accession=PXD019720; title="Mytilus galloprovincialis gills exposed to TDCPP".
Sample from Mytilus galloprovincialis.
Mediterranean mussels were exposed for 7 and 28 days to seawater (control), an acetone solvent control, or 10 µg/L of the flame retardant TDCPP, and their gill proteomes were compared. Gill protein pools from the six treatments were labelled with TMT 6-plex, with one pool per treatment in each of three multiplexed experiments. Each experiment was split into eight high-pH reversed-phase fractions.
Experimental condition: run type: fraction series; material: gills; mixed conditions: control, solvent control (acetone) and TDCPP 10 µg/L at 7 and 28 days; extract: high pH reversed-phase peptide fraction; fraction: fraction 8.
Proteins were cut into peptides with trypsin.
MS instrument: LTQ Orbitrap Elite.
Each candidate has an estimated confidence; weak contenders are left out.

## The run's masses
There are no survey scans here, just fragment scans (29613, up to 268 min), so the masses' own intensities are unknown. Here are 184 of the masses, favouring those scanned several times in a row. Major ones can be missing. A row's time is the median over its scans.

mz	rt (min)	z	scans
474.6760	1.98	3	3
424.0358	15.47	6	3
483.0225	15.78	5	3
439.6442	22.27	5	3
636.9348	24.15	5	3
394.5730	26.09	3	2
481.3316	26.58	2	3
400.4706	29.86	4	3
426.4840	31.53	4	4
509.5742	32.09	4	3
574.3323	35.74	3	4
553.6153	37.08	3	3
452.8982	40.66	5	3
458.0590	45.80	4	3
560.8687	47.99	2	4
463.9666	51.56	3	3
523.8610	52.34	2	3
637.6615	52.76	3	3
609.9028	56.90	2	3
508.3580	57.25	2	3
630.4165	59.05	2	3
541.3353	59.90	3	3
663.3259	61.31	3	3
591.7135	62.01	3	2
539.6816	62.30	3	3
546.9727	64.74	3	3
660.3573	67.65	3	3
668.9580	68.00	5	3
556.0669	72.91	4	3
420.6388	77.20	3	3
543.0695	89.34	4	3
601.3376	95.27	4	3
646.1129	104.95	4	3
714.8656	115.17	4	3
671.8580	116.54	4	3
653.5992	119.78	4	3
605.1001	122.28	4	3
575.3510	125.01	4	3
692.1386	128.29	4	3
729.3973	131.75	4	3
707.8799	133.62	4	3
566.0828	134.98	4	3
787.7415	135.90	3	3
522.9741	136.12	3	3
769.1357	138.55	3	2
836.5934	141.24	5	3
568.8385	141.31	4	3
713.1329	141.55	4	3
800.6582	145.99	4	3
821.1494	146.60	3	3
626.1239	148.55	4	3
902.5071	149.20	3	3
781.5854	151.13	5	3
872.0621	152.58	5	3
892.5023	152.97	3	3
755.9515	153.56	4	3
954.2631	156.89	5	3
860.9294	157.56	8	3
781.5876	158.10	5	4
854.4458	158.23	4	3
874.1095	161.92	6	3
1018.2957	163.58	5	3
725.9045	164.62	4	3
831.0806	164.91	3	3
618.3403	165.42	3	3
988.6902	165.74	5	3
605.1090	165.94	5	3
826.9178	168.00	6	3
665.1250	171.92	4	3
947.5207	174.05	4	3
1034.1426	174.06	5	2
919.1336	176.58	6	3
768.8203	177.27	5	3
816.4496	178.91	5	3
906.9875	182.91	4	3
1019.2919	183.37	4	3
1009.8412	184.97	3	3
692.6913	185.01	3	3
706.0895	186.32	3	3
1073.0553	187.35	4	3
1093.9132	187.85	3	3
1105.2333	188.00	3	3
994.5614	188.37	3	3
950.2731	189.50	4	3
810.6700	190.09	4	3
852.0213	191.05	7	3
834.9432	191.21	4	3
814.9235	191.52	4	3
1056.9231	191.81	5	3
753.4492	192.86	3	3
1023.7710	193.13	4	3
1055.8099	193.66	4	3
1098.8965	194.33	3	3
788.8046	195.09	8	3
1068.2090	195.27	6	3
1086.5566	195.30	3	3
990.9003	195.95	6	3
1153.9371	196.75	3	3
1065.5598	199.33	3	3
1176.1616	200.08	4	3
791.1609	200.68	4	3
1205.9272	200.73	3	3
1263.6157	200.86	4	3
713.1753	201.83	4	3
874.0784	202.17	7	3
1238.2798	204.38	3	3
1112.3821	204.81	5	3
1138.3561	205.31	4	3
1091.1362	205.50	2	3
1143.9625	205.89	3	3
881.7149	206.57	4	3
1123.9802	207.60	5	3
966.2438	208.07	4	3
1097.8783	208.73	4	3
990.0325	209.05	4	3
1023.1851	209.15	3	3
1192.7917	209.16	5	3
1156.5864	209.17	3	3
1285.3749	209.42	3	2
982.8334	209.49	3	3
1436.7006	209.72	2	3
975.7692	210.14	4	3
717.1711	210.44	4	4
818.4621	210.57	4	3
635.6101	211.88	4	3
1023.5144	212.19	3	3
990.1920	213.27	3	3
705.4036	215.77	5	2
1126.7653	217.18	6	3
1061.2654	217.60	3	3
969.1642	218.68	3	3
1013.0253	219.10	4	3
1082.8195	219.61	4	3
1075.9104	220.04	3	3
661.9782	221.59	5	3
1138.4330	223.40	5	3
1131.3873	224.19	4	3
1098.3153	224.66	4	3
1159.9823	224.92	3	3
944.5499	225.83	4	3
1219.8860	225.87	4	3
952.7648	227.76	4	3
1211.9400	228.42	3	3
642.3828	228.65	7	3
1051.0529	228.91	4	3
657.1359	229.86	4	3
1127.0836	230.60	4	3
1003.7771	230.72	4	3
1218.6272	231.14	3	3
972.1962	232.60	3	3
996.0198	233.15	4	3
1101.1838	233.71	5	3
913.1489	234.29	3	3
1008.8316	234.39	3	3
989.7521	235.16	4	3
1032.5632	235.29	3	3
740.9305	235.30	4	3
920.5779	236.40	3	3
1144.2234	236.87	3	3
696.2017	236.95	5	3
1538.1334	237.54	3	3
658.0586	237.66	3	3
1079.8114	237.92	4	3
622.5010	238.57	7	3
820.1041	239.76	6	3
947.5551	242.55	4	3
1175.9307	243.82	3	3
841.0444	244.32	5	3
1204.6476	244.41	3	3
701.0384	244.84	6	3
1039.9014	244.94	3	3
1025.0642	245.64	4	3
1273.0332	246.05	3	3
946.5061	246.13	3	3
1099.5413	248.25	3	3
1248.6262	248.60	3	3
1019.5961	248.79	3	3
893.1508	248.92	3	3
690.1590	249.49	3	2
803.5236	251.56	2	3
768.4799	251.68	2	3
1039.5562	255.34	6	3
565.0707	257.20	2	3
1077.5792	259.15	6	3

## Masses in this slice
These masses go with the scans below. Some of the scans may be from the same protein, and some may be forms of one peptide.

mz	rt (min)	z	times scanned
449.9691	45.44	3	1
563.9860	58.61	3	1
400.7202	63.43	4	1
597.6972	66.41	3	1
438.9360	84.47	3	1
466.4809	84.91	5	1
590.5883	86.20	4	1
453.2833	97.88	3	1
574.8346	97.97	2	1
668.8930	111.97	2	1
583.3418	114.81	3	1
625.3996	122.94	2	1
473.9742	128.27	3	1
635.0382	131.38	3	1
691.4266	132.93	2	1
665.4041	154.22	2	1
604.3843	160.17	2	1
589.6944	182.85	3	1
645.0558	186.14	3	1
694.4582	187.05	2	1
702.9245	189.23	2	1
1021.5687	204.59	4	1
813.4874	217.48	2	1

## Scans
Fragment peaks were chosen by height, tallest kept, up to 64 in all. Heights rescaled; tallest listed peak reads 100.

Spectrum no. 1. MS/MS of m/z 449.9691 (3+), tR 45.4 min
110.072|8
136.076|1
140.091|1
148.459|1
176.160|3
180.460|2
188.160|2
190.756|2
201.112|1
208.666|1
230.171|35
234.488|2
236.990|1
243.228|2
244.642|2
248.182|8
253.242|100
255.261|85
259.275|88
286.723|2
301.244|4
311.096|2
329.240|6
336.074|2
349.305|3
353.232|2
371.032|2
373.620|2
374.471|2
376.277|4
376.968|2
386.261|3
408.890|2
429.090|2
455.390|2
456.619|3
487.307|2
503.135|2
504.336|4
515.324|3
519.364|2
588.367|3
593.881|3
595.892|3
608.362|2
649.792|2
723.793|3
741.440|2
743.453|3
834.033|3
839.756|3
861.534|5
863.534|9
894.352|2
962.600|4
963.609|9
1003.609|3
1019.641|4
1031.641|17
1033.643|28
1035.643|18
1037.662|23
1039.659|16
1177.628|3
Possible identities: {"[TMT6plex]-VGTK[TMT6plex]GAK[TMT6plex]": 0.90}
Fragment ions:
mz,ion
230.171,intact tag
329.240,b1
376.277,y1
301.244,a1
504.336,y3
386.261,b2
487.307,b3

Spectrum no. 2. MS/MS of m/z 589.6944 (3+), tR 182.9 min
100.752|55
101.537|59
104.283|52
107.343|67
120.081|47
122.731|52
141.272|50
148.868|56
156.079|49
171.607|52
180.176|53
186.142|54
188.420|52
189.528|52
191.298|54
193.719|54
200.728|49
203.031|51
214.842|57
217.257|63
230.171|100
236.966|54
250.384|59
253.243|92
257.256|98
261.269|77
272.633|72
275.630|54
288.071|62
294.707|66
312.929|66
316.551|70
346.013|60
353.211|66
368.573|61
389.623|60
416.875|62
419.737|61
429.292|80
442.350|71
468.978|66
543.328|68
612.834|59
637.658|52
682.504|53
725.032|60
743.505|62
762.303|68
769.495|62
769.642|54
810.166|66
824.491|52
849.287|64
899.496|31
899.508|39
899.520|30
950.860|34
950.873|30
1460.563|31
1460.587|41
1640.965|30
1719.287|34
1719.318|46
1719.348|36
Possible identities: {"[TMT6plex]-LAQGVSNVLLAVTPR": 0.60, "something else": 0.40}
Fragment ions:
mz,ion
230.171,intact tag
543.328,y5
769.495,y7
899.520,b7

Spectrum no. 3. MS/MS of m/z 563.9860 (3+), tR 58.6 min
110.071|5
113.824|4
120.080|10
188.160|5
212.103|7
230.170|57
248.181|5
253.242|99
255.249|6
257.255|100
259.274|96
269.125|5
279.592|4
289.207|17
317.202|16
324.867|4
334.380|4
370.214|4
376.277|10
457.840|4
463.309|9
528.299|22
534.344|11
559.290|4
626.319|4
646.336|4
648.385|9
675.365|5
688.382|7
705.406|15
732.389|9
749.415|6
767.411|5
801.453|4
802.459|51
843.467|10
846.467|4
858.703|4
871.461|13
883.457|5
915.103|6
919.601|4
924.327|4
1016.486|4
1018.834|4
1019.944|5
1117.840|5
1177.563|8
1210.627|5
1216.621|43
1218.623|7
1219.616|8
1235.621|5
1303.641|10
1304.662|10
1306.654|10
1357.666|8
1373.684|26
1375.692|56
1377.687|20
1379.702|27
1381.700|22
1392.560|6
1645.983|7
Possible identities: {"[TMT6plex]-SPNFGRPGNASK[TMT6plex]": 0.99}
Fragment ions:
mz,ion
230.170,intact tag
802.459,y6
528.299,b3
289.207,a1
317.202,b1
705.406,y5
871.461,b6-NH3
534.344,y3
120.080,immonium F
376.277,y1
463.309,y2
648.385,y4
732.389,b5
688.382,y5-NH3
269.125,internal PGN
1210.627,b10-NH3
675.365,b4

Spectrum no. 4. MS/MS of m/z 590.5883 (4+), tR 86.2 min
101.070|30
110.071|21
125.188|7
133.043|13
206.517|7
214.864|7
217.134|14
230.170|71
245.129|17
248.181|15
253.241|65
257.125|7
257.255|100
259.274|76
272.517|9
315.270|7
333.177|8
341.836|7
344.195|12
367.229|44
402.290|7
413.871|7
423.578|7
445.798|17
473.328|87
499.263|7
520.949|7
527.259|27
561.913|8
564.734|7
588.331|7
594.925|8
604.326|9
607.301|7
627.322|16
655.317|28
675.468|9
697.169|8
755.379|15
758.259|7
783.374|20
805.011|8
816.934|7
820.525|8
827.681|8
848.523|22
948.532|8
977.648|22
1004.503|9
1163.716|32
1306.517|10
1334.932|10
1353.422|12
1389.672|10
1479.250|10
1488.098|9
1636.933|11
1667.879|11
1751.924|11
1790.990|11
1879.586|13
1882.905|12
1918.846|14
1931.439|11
Possible identities: {"[TMT6plex]-HC[Carbamidomethyl]QQQQPFVFK[TMT6plex]PK[TMT6plex]": 0.99}
Fragment ions:
mz,ion
473.328,y2
230.170,intact tag
367.229,b1
101.070,immonium Q
655.317,b3
527.259,b2
848.523,internal PFVFK[TMT6plex]
977.648,y4
110.071,immonium H
783.374,b4
627.322,a3
755.379,a4
133.043,immonium C(cam)
344.195,internal PFV
499.263,a2

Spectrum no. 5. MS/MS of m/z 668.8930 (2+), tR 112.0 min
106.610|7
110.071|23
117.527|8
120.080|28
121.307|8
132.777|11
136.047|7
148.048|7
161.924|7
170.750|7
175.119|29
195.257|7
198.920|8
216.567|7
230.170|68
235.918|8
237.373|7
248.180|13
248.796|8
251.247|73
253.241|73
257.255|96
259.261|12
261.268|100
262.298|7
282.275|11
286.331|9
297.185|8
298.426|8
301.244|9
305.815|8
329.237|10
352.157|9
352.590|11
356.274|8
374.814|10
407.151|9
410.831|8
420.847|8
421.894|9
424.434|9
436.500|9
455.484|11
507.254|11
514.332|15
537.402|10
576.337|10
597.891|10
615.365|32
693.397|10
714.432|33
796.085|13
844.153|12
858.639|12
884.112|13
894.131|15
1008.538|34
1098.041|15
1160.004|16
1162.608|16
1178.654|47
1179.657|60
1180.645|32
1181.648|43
Possible identities: {"[TMT6plex]-VASQVFLSTR": 0.25, "[TMT6plex]-VASQVFISTR": 0.25, "something else": 0.50}
The sequence fits with Ile and with Leu.
Fragment ions (best match):
mz,ion
230.170,intact tag
1008.538,y9
714.432,b5
615.365,b4
175.119,y1
120.080,immonium F
329.237,b1
301.244,a1

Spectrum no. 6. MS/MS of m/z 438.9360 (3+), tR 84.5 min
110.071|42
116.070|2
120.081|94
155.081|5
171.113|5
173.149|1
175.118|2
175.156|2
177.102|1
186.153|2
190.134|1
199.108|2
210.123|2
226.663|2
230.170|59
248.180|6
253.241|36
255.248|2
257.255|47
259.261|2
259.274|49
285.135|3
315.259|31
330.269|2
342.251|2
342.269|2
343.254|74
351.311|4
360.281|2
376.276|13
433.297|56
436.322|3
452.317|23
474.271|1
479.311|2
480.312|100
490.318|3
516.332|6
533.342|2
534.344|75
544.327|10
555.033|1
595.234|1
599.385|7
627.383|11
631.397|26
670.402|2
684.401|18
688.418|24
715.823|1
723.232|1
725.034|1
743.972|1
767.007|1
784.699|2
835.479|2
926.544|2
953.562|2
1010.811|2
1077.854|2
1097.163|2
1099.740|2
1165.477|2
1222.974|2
Possible identities: {"[TMT6plex]-IHFGPTGK[TMT6plex]": 0.99}
Fragment ions:
mz,ion
480.312,b2
120.081,immonium F
534.344,y3
343.254,b1
230.170,intact tag
433.297,y2
110.071,immonium H
315.259,a1
631.397,y4
688.418,y5
452.317,a2
684.401,b4
376.276,y1
627.383,b3
599.385,a3
516.332,y3-H2O
171.113,internal PT-CO
155.081,internal GP
285.135,internal HF
835.479,y6
199.108,internal PT
670.402,y5-H2O

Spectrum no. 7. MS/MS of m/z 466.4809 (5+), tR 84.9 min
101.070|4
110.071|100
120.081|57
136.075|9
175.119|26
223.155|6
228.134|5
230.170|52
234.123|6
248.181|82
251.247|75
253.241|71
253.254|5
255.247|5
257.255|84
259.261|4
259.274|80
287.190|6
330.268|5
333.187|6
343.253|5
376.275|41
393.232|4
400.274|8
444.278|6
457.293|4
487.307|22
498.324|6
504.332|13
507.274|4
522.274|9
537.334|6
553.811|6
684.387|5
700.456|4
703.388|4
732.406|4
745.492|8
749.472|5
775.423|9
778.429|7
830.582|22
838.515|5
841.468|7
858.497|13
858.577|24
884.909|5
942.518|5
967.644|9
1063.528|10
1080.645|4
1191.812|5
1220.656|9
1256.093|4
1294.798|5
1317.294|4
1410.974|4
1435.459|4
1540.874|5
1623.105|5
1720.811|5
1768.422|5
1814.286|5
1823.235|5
Possible identities: {"[TMT6plex]-K[TMT6plex]GTIHLNFTPNK[TMT6plex]DR": 0.99}
Fragment ions:
mz,ion
110.071,immonium H
120.081,immonium F
230.170,intact tag
175.119,y1
858.577,b4
830.582,a4
858.497,y5
1220.656,y8
745.492,b3
841.468,y5-NH3
498.324,b5(2+)
553.811,y7(2+)
942.518,y6-NH3
684.387,internal PNK[TMT6plex]D

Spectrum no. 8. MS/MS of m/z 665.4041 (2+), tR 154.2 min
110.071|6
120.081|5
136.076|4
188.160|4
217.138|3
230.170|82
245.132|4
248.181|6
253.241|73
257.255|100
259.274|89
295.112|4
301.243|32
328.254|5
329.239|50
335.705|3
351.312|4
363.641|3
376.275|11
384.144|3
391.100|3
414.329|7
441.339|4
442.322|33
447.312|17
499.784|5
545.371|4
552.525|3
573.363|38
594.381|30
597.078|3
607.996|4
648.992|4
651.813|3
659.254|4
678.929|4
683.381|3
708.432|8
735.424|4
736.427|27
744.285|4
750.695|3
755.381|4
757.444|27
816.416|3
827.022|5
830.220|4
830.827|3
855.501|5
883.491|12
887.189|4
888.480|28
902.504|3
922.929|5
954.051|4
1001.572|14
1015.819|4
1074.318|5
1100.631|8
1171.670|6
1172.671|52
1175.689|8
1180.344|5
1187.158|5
Possible identities: {"[TMT6plex]-VIMYFAK[TMT6plex]": 0.99}
Fragment ions:
mz,ion
230.170,intact tag
329.239,b1
573.363,b3
442.322,b2
301.243,a1
594.381,y3
888.480,y5
736.427,b4
757.444,y4
447.312,y2
1001.572,y6
883.491,b5
376.275,y1
708.432,a4
414.329,a2
855.501,a5
120.081,immonium F
136.076,immonium Y
545.371,a3

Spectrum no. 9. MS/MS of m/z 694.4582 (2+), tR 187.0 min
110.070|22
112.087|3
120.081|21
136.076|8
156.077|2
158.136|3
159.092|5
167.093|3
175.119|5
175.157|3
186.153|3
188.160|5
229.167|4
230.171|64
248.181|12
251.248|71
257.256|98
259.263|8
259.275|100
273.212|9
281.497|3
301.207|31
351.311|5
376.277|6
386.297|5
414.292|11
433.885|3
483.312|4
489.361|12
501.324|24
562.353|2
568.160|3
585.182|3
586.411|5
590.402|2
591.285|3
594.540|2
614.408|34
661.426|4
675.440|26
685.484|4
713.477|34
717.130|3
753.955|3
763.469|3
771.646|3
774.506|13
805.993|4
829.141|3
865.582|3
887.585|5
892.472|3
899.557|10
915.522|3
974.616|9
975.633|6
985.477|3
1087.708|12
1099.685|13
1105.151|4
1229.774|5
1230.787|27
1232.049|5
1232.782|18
Possible identities: {"[TMT6plex]-AISLVWK[TMT6plex]L": 0.99}
Fragment ions:
mz,ion
230.171,intact tag
713.477,b5
614.408,b4
301.207,b1
675.440,y3
501.324,b3
774.506,y4
1087.708,y7
489.361,y2
414.292,b2
899.557,b6
974.616,y6
273.212,a1
887.585,y5
159.092,immonium W
386.297,a2
586.411,a4
483.312,b3-H2O
685.484,a5

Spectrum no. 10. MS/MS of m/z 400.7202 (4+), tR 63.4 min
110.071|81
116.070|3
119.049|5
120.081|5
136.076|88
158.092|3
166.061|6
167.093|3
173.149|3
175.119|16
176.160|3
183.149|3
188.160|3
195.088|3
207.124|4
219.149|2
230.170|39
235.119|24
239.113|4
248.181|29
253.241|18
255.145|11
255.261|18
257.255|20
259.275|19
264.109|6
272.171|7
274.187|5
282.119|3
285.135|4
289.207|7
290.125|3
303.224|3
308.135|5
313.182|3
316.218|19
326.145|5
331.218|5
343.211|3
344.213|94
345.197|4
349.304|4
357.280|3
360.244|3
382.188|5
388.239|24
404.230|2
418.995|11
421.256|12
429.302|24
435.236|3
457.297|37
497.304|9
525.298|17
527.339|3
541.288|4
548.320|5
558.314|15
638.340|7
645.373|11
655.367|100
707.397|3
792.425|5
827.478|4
Possible identities: {"[TMT6plex]-NLYSTHPHFVR": 0.99}
Fragment ions:
mz,ion
655.367,y5
344.213,b1
136.076,immonium Y
110.071,immonium H
230.170,intact tag
457.297,b2
235.119,internal HP
429.302,a2
316.218,a1
175.119,y1
558.314,y4
421.256,y3
638.340,y5-NH3
792.425,y6
382.188,internal PHF
120.081,immonium F
308.135,internal STH-H2O
326.145,internal STH
274.187,y2
239.113,internal TH
285.135,internal HF
541.288,y4-NH3
207.124,internal HP-CO
158.092,y1-NH3
707.397,b4
404.230,y3-NH3

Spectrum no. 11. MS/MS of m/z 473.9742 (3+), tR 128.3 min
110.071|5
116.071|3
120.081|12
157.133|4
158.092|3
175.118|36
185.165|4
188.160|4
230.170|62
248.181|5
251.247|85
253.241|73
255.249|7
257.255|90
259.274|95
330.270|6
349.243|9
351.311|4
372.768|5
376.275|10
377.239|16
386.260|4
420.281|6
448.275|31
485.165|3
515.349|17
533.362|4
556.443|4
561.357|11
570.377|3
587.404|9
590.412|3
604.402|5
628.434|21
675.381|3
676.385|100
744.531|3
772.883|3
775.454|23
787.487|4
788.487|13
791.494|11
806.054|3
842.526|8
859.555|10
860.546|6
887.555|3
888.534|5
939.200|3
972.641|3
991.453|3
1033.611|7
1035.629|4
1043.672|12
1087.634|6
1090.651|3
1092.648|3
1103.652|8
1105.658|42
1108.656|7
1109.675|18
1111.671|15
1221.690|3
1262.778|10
Possible identities: {"[TMT6plex]-FAIDVLK[TMT6plex]R": 0.99}
Fragment ions:
mz,ion
676.385,b4
230.170,intact tag
175.118,y1
448.275,b2
775.454,b5
628.434,y3-NH3
515.349,y2-NH3
377.239,b1
1043.672,y7
120.081,immonium F
561.357,b3
859.555,y5
349.243,a1
842.526,y5-NH3
860.546,a6
420.281,a2
372.768,y4(2+)
888.534,b6
533.362,a3
744.531,y4
158.092,y1-NH3
972.641,y6

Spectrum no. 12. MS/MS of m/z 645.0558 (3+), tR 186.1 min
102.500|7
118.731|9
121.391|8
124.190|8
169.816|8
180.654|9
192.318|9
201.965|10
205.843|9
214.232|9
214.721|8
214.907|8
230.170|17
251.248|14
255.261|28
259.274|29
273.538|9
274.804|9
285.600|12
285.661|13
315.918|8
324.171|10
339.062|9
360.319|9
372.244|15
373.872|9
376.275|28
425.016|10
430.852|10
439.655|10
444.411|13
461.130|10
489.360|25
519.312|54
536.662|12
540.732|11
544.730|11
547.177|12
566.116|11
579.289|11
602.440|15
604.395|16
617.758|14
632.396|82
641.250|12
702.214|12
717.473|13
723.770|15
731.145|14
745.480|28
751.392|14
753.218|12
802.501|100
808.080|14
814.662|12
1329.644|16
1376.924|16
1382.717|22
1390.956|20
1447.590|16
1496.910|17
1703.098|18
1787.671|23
Possible identities: {"[TMT6plex]-AAFLLGVNSNDLLK[TMT6plex]": 0.99}
Fragment ions:
mz,ion
802.501,b6
632.396,b4
519.312,b3
376.275,y1
745.480,b5
489.360,y2
230.170,intact tag
602.440,y3
372.244,b2
717.473,y4

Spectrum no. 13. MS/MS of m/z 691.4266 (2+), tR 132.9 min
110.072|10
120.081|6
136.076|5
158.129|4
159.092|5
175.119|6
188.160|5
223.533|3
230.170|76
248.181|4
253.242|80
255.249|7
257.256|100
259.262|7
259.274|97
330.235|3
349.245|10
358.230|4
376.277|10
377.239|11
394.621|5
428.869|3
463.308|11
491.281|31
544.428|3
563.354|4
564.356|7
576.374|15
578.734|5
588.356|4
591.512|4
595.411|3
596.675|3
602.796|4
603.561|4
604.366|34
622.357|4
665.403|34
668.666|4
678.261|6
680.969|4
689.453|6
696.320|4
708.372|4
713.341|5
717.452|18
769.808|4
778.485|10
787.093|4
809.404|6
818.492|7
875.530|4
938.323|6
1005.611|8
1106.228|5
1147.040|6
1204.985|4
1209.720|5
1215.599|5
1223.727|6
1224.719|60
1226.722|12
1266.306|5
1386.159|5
Possible identities: {"[TMT6plex]-FNLITTSK[TMT6plex]": 0.99}
Fragment ions:
mz,ion
230.170,intact tag
604.366,b3
665.403,y4
491.281,b2
717.452,b4
576.374,a3
463.308,y2
377.239,b1
778.485,y5
376.277,y1
349.245,a1
1005.611,y7
564.356,y3
818.492,b5
689.453,a4
120.081,immonium F

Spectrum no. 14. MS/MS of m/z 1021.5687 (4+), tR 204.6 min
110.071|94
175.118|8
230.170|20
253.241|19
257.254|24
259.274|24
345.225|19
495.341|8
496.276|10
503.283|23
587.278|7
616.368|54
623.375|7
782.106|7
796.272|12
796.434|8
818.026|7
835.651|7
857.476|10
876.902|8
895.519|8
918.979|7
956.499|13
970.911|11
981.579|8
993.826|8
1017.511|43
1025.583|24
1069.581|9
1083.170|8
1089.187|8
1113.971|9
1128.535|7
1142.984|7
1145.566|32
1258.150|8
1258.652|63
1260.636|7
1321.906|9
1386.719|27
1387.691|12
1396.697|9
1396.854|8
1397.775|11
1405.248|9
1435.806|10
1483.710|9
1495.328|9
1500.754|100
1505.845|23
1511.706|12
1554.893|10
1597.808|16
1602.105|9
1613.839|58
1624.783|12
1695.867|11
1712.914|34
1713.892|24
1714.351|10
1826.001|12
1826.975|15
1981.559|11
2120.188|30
Possible identities: {"[TMT6plex]-C[Carbamidomethyl]IIPNELK[TMT6plex]QPGLIDAHLVLNQLQC[Carbamidomethyl]NGVLEGIR": 0.99}
Fragment ions:
mz,ion
1500.754,y13
110.071,immonium H
1258.652,y11
1613.839,y14
616.368,b3
1017.511,y9
1712.914,y15
1145.566,y10
1386.719,y12
1025.583,b14(2+)
503.283,b2
230.170,intact tag
345.225,y3
956.499,b6
1826.001,y16
1695.867,y15-NH3
857.476,y8
1554.893,b9
496.276,internal PGLID
1069.581,b7
1483.710,y13-NH3
175.118,y1
1128.535,y10-NH3

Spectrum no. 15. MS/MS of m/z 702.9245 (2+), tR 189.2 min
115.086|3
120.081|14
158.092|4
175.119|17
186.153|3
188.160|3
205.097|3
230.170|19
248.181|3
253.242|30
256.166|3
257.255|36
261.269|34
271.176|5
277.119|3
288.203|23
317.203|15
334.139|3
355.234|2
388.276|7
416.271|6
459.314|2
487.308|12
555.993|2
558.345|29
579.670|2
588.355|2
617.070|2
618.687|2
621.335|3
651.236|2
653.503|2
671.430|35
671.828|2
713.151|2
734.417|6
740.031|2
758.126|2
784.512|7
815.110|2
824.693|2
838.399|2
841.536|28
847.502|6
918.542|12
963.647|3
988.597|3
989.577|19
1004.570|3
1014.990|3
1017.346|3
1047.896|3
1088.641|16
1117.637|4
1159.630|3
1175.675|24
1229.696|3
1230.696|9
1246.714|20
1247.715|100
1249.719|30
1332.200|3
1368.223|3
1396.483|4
Possible identities: {"[TMT6plex]-SVAALLGFELR": 0.99}
Fragment ions:
mz,ion
671.430,b5
558.345,b4
841.536,b7
288.203,y2
230.170,intact tag
989.577,y9
175.119,y1
1088.641,y10
317.203,b1
120.081,immonium F
487.308,b3
918.542,y8
784.512,b6
388.276,a2
734.417,y6
416.271,b2
847.502,y7
271.176,y2-NH3
1117.637,b9
158.092,y1-NH3
334.139,internal GFE
205.097,internal GF
988.597,b8
277.119,internal FE
621.335,y5
256.166,internal AAL
355.234,internal VAAL
459.314,a3

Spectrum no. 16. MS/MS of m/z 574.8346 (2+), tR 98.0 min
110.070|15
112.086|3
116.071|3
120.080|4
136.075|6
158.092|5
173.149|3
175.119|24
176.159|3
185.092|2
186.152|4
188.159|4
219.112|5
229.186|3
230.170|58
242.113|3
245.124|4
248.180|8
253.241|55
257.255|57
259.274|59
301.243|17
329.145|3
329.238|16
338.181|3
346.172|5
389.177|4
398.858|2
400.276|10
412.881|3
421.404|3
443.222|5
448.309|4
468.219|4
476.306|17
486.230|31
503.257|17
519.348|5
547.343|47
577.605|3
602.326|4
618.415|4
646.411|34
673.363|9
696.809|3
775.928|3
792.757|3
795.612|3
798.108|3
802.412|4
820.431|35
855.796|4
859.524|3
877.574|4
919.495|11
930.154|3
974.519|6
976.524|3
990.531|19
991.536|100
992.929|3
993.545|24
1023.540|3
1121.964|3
Possible identities: {"[TMT6plex]-VFAVPSGSR": 0.85, "something else": 0.15}
Fragment ions:
mz,ion
230.170,intact tag
547.343,b3
820.431,y8
646.411,b4
486.230,y5-NH3
175.119,y1
301.243,a1
476.306,b2
503.257,y5
329.238,b1
673.363,y7
519.348,a3
158.092,y1-NH3
245.124,y2-NH3
120.080,immonium F
602.326,y6
389.177,y4-NH3
802.412,y8-H2O
448.309,a2
618.415,a4
329.145,internal PSGS
242.113,internal PSG
112.086,immonium R-NH3

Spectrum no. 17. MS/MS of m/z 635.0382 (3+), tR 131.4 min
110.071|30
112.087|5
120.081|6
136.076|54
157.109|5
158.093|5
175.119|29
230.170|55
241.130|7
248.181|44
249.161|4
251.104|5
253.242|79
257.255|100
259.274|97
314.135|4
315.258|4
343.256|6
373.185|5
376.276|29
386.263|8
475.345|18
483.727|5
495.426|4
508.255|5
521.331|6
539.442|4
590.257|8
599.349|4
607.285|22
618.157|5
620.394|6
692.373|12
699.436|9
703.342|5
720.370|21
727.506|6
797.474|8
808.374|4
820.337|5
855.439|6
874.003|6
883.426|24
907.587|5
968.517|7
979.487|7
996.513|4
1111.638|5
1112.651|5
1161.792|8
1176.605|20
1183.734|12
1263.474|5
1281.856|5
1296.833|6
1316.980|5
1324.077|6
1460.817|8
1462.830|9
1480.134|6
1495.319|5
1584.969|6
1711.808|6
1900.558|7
Possible identities: {"RESYAIYIYK[TMT6plex]VLR": 0.99}
Fragment ions:
mz,ion
230.170,intact tag
136.076,immonium Y
175.119,y1
883.426,b7
607.285,b5
720.370,b6
1183.734,y7
692.373,a6
590.257,b5-NH3
797.474,internal YIYK[TMT6plex]
968.517,a8
979.487,b8-NH3
727.506,y4-NH3
1296.833,y8
620.394,internal YK[TMT6plex]V
855.439,a7
874.003,y12(2+)
703.342,b6-NH3
112.087,immonium R-NH3
373.185,b3
907.587,y5
157.109,y1-H2O
158.093,y1-NH3
996.513,b8

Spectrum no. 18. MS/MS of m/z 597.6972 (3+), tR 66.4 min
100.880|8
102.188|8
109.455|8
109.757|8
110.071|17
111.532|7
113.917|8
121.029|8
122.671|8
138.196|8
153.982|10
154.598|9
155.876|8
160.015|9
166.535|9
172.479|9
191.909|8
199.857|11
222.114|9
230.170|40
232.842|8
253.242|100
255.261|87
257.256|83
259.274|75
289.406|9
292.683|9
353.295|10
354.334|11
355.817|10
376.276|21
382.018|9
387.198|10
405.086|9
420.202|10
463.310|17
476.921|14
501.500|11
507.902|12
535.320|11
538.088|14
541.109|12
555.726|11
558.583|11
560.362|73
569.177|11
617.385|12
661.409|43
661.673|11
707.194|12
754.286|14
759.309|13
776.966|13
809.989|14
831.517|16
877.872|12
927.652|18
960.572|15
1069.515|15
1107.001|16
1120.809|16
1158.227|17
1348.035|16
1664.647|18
Possible identities: {"[TMT6plex]-K[TMT6plex]VC[Carbamidomethyl]NAVTPSK[TMT6plex]": 0.99}
Fragment ions:
mz,ion
560.362,y3
661.409,y4
230.170,intact tag
376.276,y1
463.310,y2
831.517,y6
960.572,b4

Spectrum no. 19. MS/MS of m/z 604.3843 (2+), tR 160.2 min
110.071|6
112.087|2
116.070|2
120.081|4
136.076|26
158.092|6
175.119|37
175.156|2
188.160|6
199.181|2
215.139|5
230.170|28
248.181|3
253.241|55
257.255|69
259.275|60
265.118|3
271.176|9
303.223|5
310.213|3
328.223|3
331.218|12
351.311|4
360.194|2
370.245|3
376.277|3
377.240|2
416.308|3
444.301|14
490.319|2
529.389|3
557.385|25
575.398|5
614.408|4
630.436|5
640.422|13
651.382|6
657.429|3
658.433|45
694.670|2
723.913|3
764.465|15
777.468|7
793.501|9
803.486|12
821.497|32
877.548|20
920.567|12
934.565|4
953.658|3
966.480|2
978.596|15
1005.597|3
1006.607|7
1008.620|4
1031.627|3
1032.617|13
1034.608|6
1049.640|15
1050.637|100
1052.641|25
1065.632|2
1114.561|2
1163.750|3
Possible identities: {"[TMT6plex]-TLLTYVLR": 0.99}
Fragment ions:
mz,ion
658.433,b4
175.119,y1
821.497,b5
230.170,intact tag
136.076,immonium Y
557.385,b3
877.548,y7
764.465,y6
444.301,b2
640.422,b4-H2O
803.486,b5-H2O
331.218,b1
920.567,b6
793.501,a5
271.176,y2-NH3
158.092,y1-NH3
651.382,y5
303.223,a1
630.436,a4
416.308,a2
370.245,y3-NH3
529.389,a3
310.213,internal LLT-H2O
328.223,internal LLT
112.087,immonium R-NH3

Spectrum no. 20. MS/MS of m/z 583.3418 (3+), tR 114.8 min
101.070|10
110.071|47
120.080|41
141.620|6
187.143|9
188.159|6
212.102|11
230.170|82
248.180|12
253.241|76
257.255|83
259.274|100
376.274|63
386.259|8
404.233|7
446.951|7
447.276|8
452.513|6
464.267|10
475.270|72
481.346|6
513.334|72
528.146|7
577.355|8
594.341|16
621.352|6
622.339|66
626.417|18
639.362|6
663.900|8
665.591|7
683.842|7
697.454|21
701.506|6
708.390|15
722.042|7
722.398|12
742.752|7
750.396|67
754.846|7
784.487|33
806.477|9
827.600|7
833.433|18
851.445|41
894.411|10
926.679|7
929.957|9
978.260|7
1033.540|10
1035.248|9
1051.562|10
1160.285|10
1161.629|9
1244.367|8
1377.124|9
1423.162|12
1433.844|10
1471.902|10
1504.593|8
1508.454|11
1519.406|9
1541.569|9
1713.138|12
Possible identities: {"[TMT6plex]-SSAFQTISALHK[TMT6plex]": 0.99}
Fragment ions:
mz,ion
230.170,intact tag
475.270,b3
513.334,y2
750.396,b5
622.339,b4
376.274,y1
110.071,immonium H
120.080,immonium F
851.445,b6
784.487,y5
697.454,y4
833.433,b6-H2O
626.417,y3
594.341,a4
722.398,a5
1051.562,b8
1033.540,b8-H2O
101.070,immonium Q
447.276,a3
404.233,b2

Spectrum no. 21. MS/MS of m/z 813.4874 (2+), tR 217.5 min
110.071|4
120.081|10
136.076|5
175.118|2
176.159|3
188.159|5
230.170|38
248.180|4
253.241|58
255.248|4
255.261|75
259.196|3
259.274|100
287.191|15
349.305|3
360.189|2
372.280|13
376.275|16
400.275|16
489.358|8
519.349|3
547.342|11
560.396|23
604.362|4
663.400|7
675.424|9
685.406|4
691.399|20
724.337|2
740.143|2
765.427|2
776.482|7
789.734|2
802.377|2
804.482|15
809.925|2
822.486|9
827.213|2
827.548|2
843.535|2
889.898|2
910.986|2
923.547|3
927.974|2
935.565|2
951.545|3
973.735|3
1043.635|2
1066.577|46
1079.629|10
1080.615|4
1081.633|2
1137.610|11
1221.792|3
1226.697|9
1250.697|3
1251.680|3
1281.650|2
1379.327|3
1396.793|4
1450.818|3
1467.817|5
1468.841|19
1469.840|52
Possible identities: {"[TMT6plex]-GLFGSLFDALK[TMT6plex]": 0.99}
Fragment ions:
mz,ion
1066.577,b8
230.170,intact tag
560.396,y3
691.399,b5
400.275,b2
376.275,y1
804.482,b6
287.191,b1
372.280,a2
1137.610,b9
547.342,b3
120.081,immonium F
1079.629,y8
675.424,y4
822.486,y5
1226.697,y9
489.358,y2
776.482,a6
663.400,a5
604.362,b4
519.349,a3
951.545,b7
1250.697,b10
259.196,a1
935.565,y6

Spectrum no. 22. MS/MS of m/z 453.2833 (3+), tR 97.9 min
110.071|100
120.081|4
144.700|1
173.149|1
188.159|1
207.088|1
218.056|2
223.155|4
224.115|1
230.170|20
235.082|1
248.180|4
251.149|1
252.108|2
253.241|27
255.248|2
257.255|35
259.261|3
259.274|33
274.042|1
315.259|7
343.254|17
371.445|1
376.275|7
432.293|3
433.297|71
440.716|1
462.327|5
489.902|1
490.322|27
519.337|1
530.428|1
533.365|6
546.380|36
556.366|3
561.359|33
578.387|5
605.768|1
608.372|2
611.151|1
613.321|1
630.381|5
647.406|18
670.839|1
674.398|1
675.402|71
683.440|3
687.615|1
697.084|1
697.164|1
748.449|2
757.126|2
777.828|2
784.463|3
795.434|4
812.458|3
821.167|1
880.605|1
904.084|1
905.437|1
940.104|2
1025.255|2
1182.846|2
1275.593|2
Possible identities: {"[TMT6plex]-LFANHLGK[TMT6plex]": 0.99}
Fragment ions:
mz,ion
110.071,immonium H
675.402,b4
433.297,y2
546.380,y3
561.359,b3
490.322,b2
230.170,intact tag
647.406,a4
343.254,b1
376.275,y1
315.259,a1
533.365,a3
462.327,a2
120.081,immonium F
795.434,b5-NH3
223.155,internal HL-CO
784.463,a5
812.458,b5
683.440,y4
252.108,internal NH
224.115,internal NH-CO
251.149,internal HL

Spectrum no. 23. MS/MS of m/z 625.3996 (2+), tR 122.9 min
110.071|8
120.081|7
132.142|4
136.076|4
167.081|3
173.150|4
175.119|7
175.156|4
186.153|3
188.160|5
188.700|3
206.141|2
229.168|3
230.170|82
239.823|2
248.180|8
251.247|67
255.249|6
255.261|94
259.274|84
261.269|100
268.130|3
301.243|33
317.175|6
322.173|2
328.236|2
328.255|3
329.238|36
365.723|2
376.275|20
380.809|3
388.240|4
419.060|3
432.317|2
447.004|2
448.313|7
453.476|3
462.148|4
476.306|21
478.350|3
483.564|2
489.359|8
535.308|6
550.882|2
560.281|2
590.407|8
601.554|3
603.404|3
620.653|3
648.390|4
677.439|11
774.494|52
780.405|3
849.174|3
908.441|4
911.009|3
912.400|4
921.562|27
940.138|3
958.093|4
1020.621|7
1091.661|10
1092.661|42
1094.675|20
Possible identities: {"[TMT6plex]-VFPSTLK[TMT6plex]": 0.98}
Fragment ions:
mz,ion
230.170,intact tag
774.494,y5
329.238,b1
301.243,a1
921.562,y6
476.306,b2
376.275,y1
677.439,y4
590.407,y3
489.359,y2
120.081,immonium F
448.313,a2

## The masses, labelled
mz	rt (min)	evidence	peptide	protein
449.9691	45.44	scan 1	[TMT6plex]-VGTK[TMT6plex]GAK[TMT6plex]	H2B
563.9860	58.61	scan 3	[TMT6plex]-SPNFGRPGNASK[TMT6plex]	Myosin heavy chain 6/7 (A0A8B6GIC2)
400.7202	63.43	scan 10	[TMT6plex]-NLYSTHPHFVR	Myosin heavy chain 6/7 (A0A8B6GIC2)
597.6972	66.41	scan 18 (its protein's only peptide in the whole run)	[TMT6plex]-K[TMT6plex]VC[Carbamidomethyl]NAVTPSK[TMT6plex]	methenyltetrahydrofolate cyclohydrolase (A0A8B6ES68) (rests on one peptide)
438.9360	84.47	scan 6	[TMT6plex]-IHFGPTGK[TMT6plex]	Myosin heavy chain 6/7 (A0A8B6GIC2)
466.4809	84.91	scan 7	[TMT6plex]-K[TMT6plex]GTIHLNFTPNK[TMT6plex]DR	Nucleolin (A0A8B6CDF0)
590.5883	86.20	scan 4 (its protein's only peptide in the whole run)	[TMT6plex]-HC[Carbamidomethyl]QQQQPFVFK[TMT6plex]PK[TMT6plex]	Uncharacterized protein (A0A8B6FW63) (rests on one peptide)
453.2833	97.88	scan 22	[TMT6plex]-LFANHLGK[TMT6plex]	Myosin heavy chain 6/7 (A0A8B6GIC2)
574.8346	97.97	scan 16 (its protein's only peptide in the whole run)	[TMT6plex]-VFAVPSGSR	Uncharacterized protein (A0A8B6HGV0) (rests on one peptide)
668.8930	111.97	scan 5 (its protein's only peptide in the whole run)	[TMT6plex]-VASQVFLSTR (only a guess)	Flavin-containing monooxygenase (A0A8B6DQ70), if the peptide is right (rests on one peptide)
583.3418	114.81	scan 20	[TMT6plex]-SSAFQTISALHK[TMT6plex]	Myosin heavy chain 6/7 (A0A8B6GIC2)
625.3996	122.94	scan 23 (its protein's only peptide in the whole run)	[TMT6plex]-VFPSTLK[TMT6plex]	DSBA-like thioredoxin domain-containing protein (A0A8B6EI07) (rests on one peptide)
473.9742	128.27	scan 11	[TMT6plex]-FAIDVLK[TMT6plex]R	Nucleolin (A0A8B6CDF0)
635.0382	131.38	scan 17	RESYAIYIYK[TMT6plex]VLR	H2B
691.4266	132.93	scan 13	[TMT6plex]-FNLITTSK[TMT6plex]	Serine/threonine-protein phosphatase 6 regulatory subunit 3 (A0A8B6H459)
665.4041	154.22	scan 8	[TMT6plex]-VIMYFAK[TMT6plex]	Myosin heavy chain 6/7 (A0A8B6GIC2)
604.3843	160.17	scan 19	[TMT6plex]-TLLTYVLR	Nucleolin (A0A8B6CDF0)
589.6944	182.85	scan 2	[TMT6plex]-LAQGVSNVLLAVTPR (uncertain)	Serine/threonine-protein phosphatase 6 regulatory subunit 3 (A0A8B6H459), if the peptide is right
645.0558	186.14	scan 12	[TMT6plex]-AAFLLGVNSNDLLK[TMT6plex]	Myosin heavy chain 6/7 (A0A8B6GIC2)
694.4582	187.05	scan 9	[TMT6plex]-AISLVWK[TMT6plex]L	Succinate dehydrogenase [ubiquinone] cytochrome b small subunit (A0A8B6C9B9)
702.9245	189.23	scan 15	[TMT6plex]-SVAALLGFELR	Nucleolin (A0A8B6CDF0)
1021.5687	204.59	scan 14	[TMT6plex]-C[Carbamidomethyl]IIPNELK[TMT6plex]QPGLIDAHLVLNQLQC[Carbamidomethyl]NGVLEGIR	Myosin heavy chain 6/7 (A0A8B6GIC2)
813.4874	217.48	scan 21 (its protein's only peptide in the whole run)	[TMT6plex]-GLFGSLFDALK[TMT6plex]	Uncharacterized protein (A0A8B6EQN5) (rests on one peptide)

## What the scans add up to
- Scans 1 and 17: 2 peptides of Histone H2B (H2B, Q6WV89). These scans cover residues 5-11 and 33-45 of its 124 residues.
- Scans 3, 6, 8, 10, 12, 14, 20 and 22: 8 peptides of Myosin heavy chain 6/7 (MGAL_10B051510, A0A8B6GIC2). These scans cover residues 190-196, 255-262, 389-402, 557-576, 644-655 and 664-706 of its 1743 residues.
- Scans 7, 11, 15 and 19: 4 peptides of Nucleolin (MGAL_10B010794, A0A8B6CDF0). These scans cover residues 73-80, 116-137 and 155-165 of its 837 residues.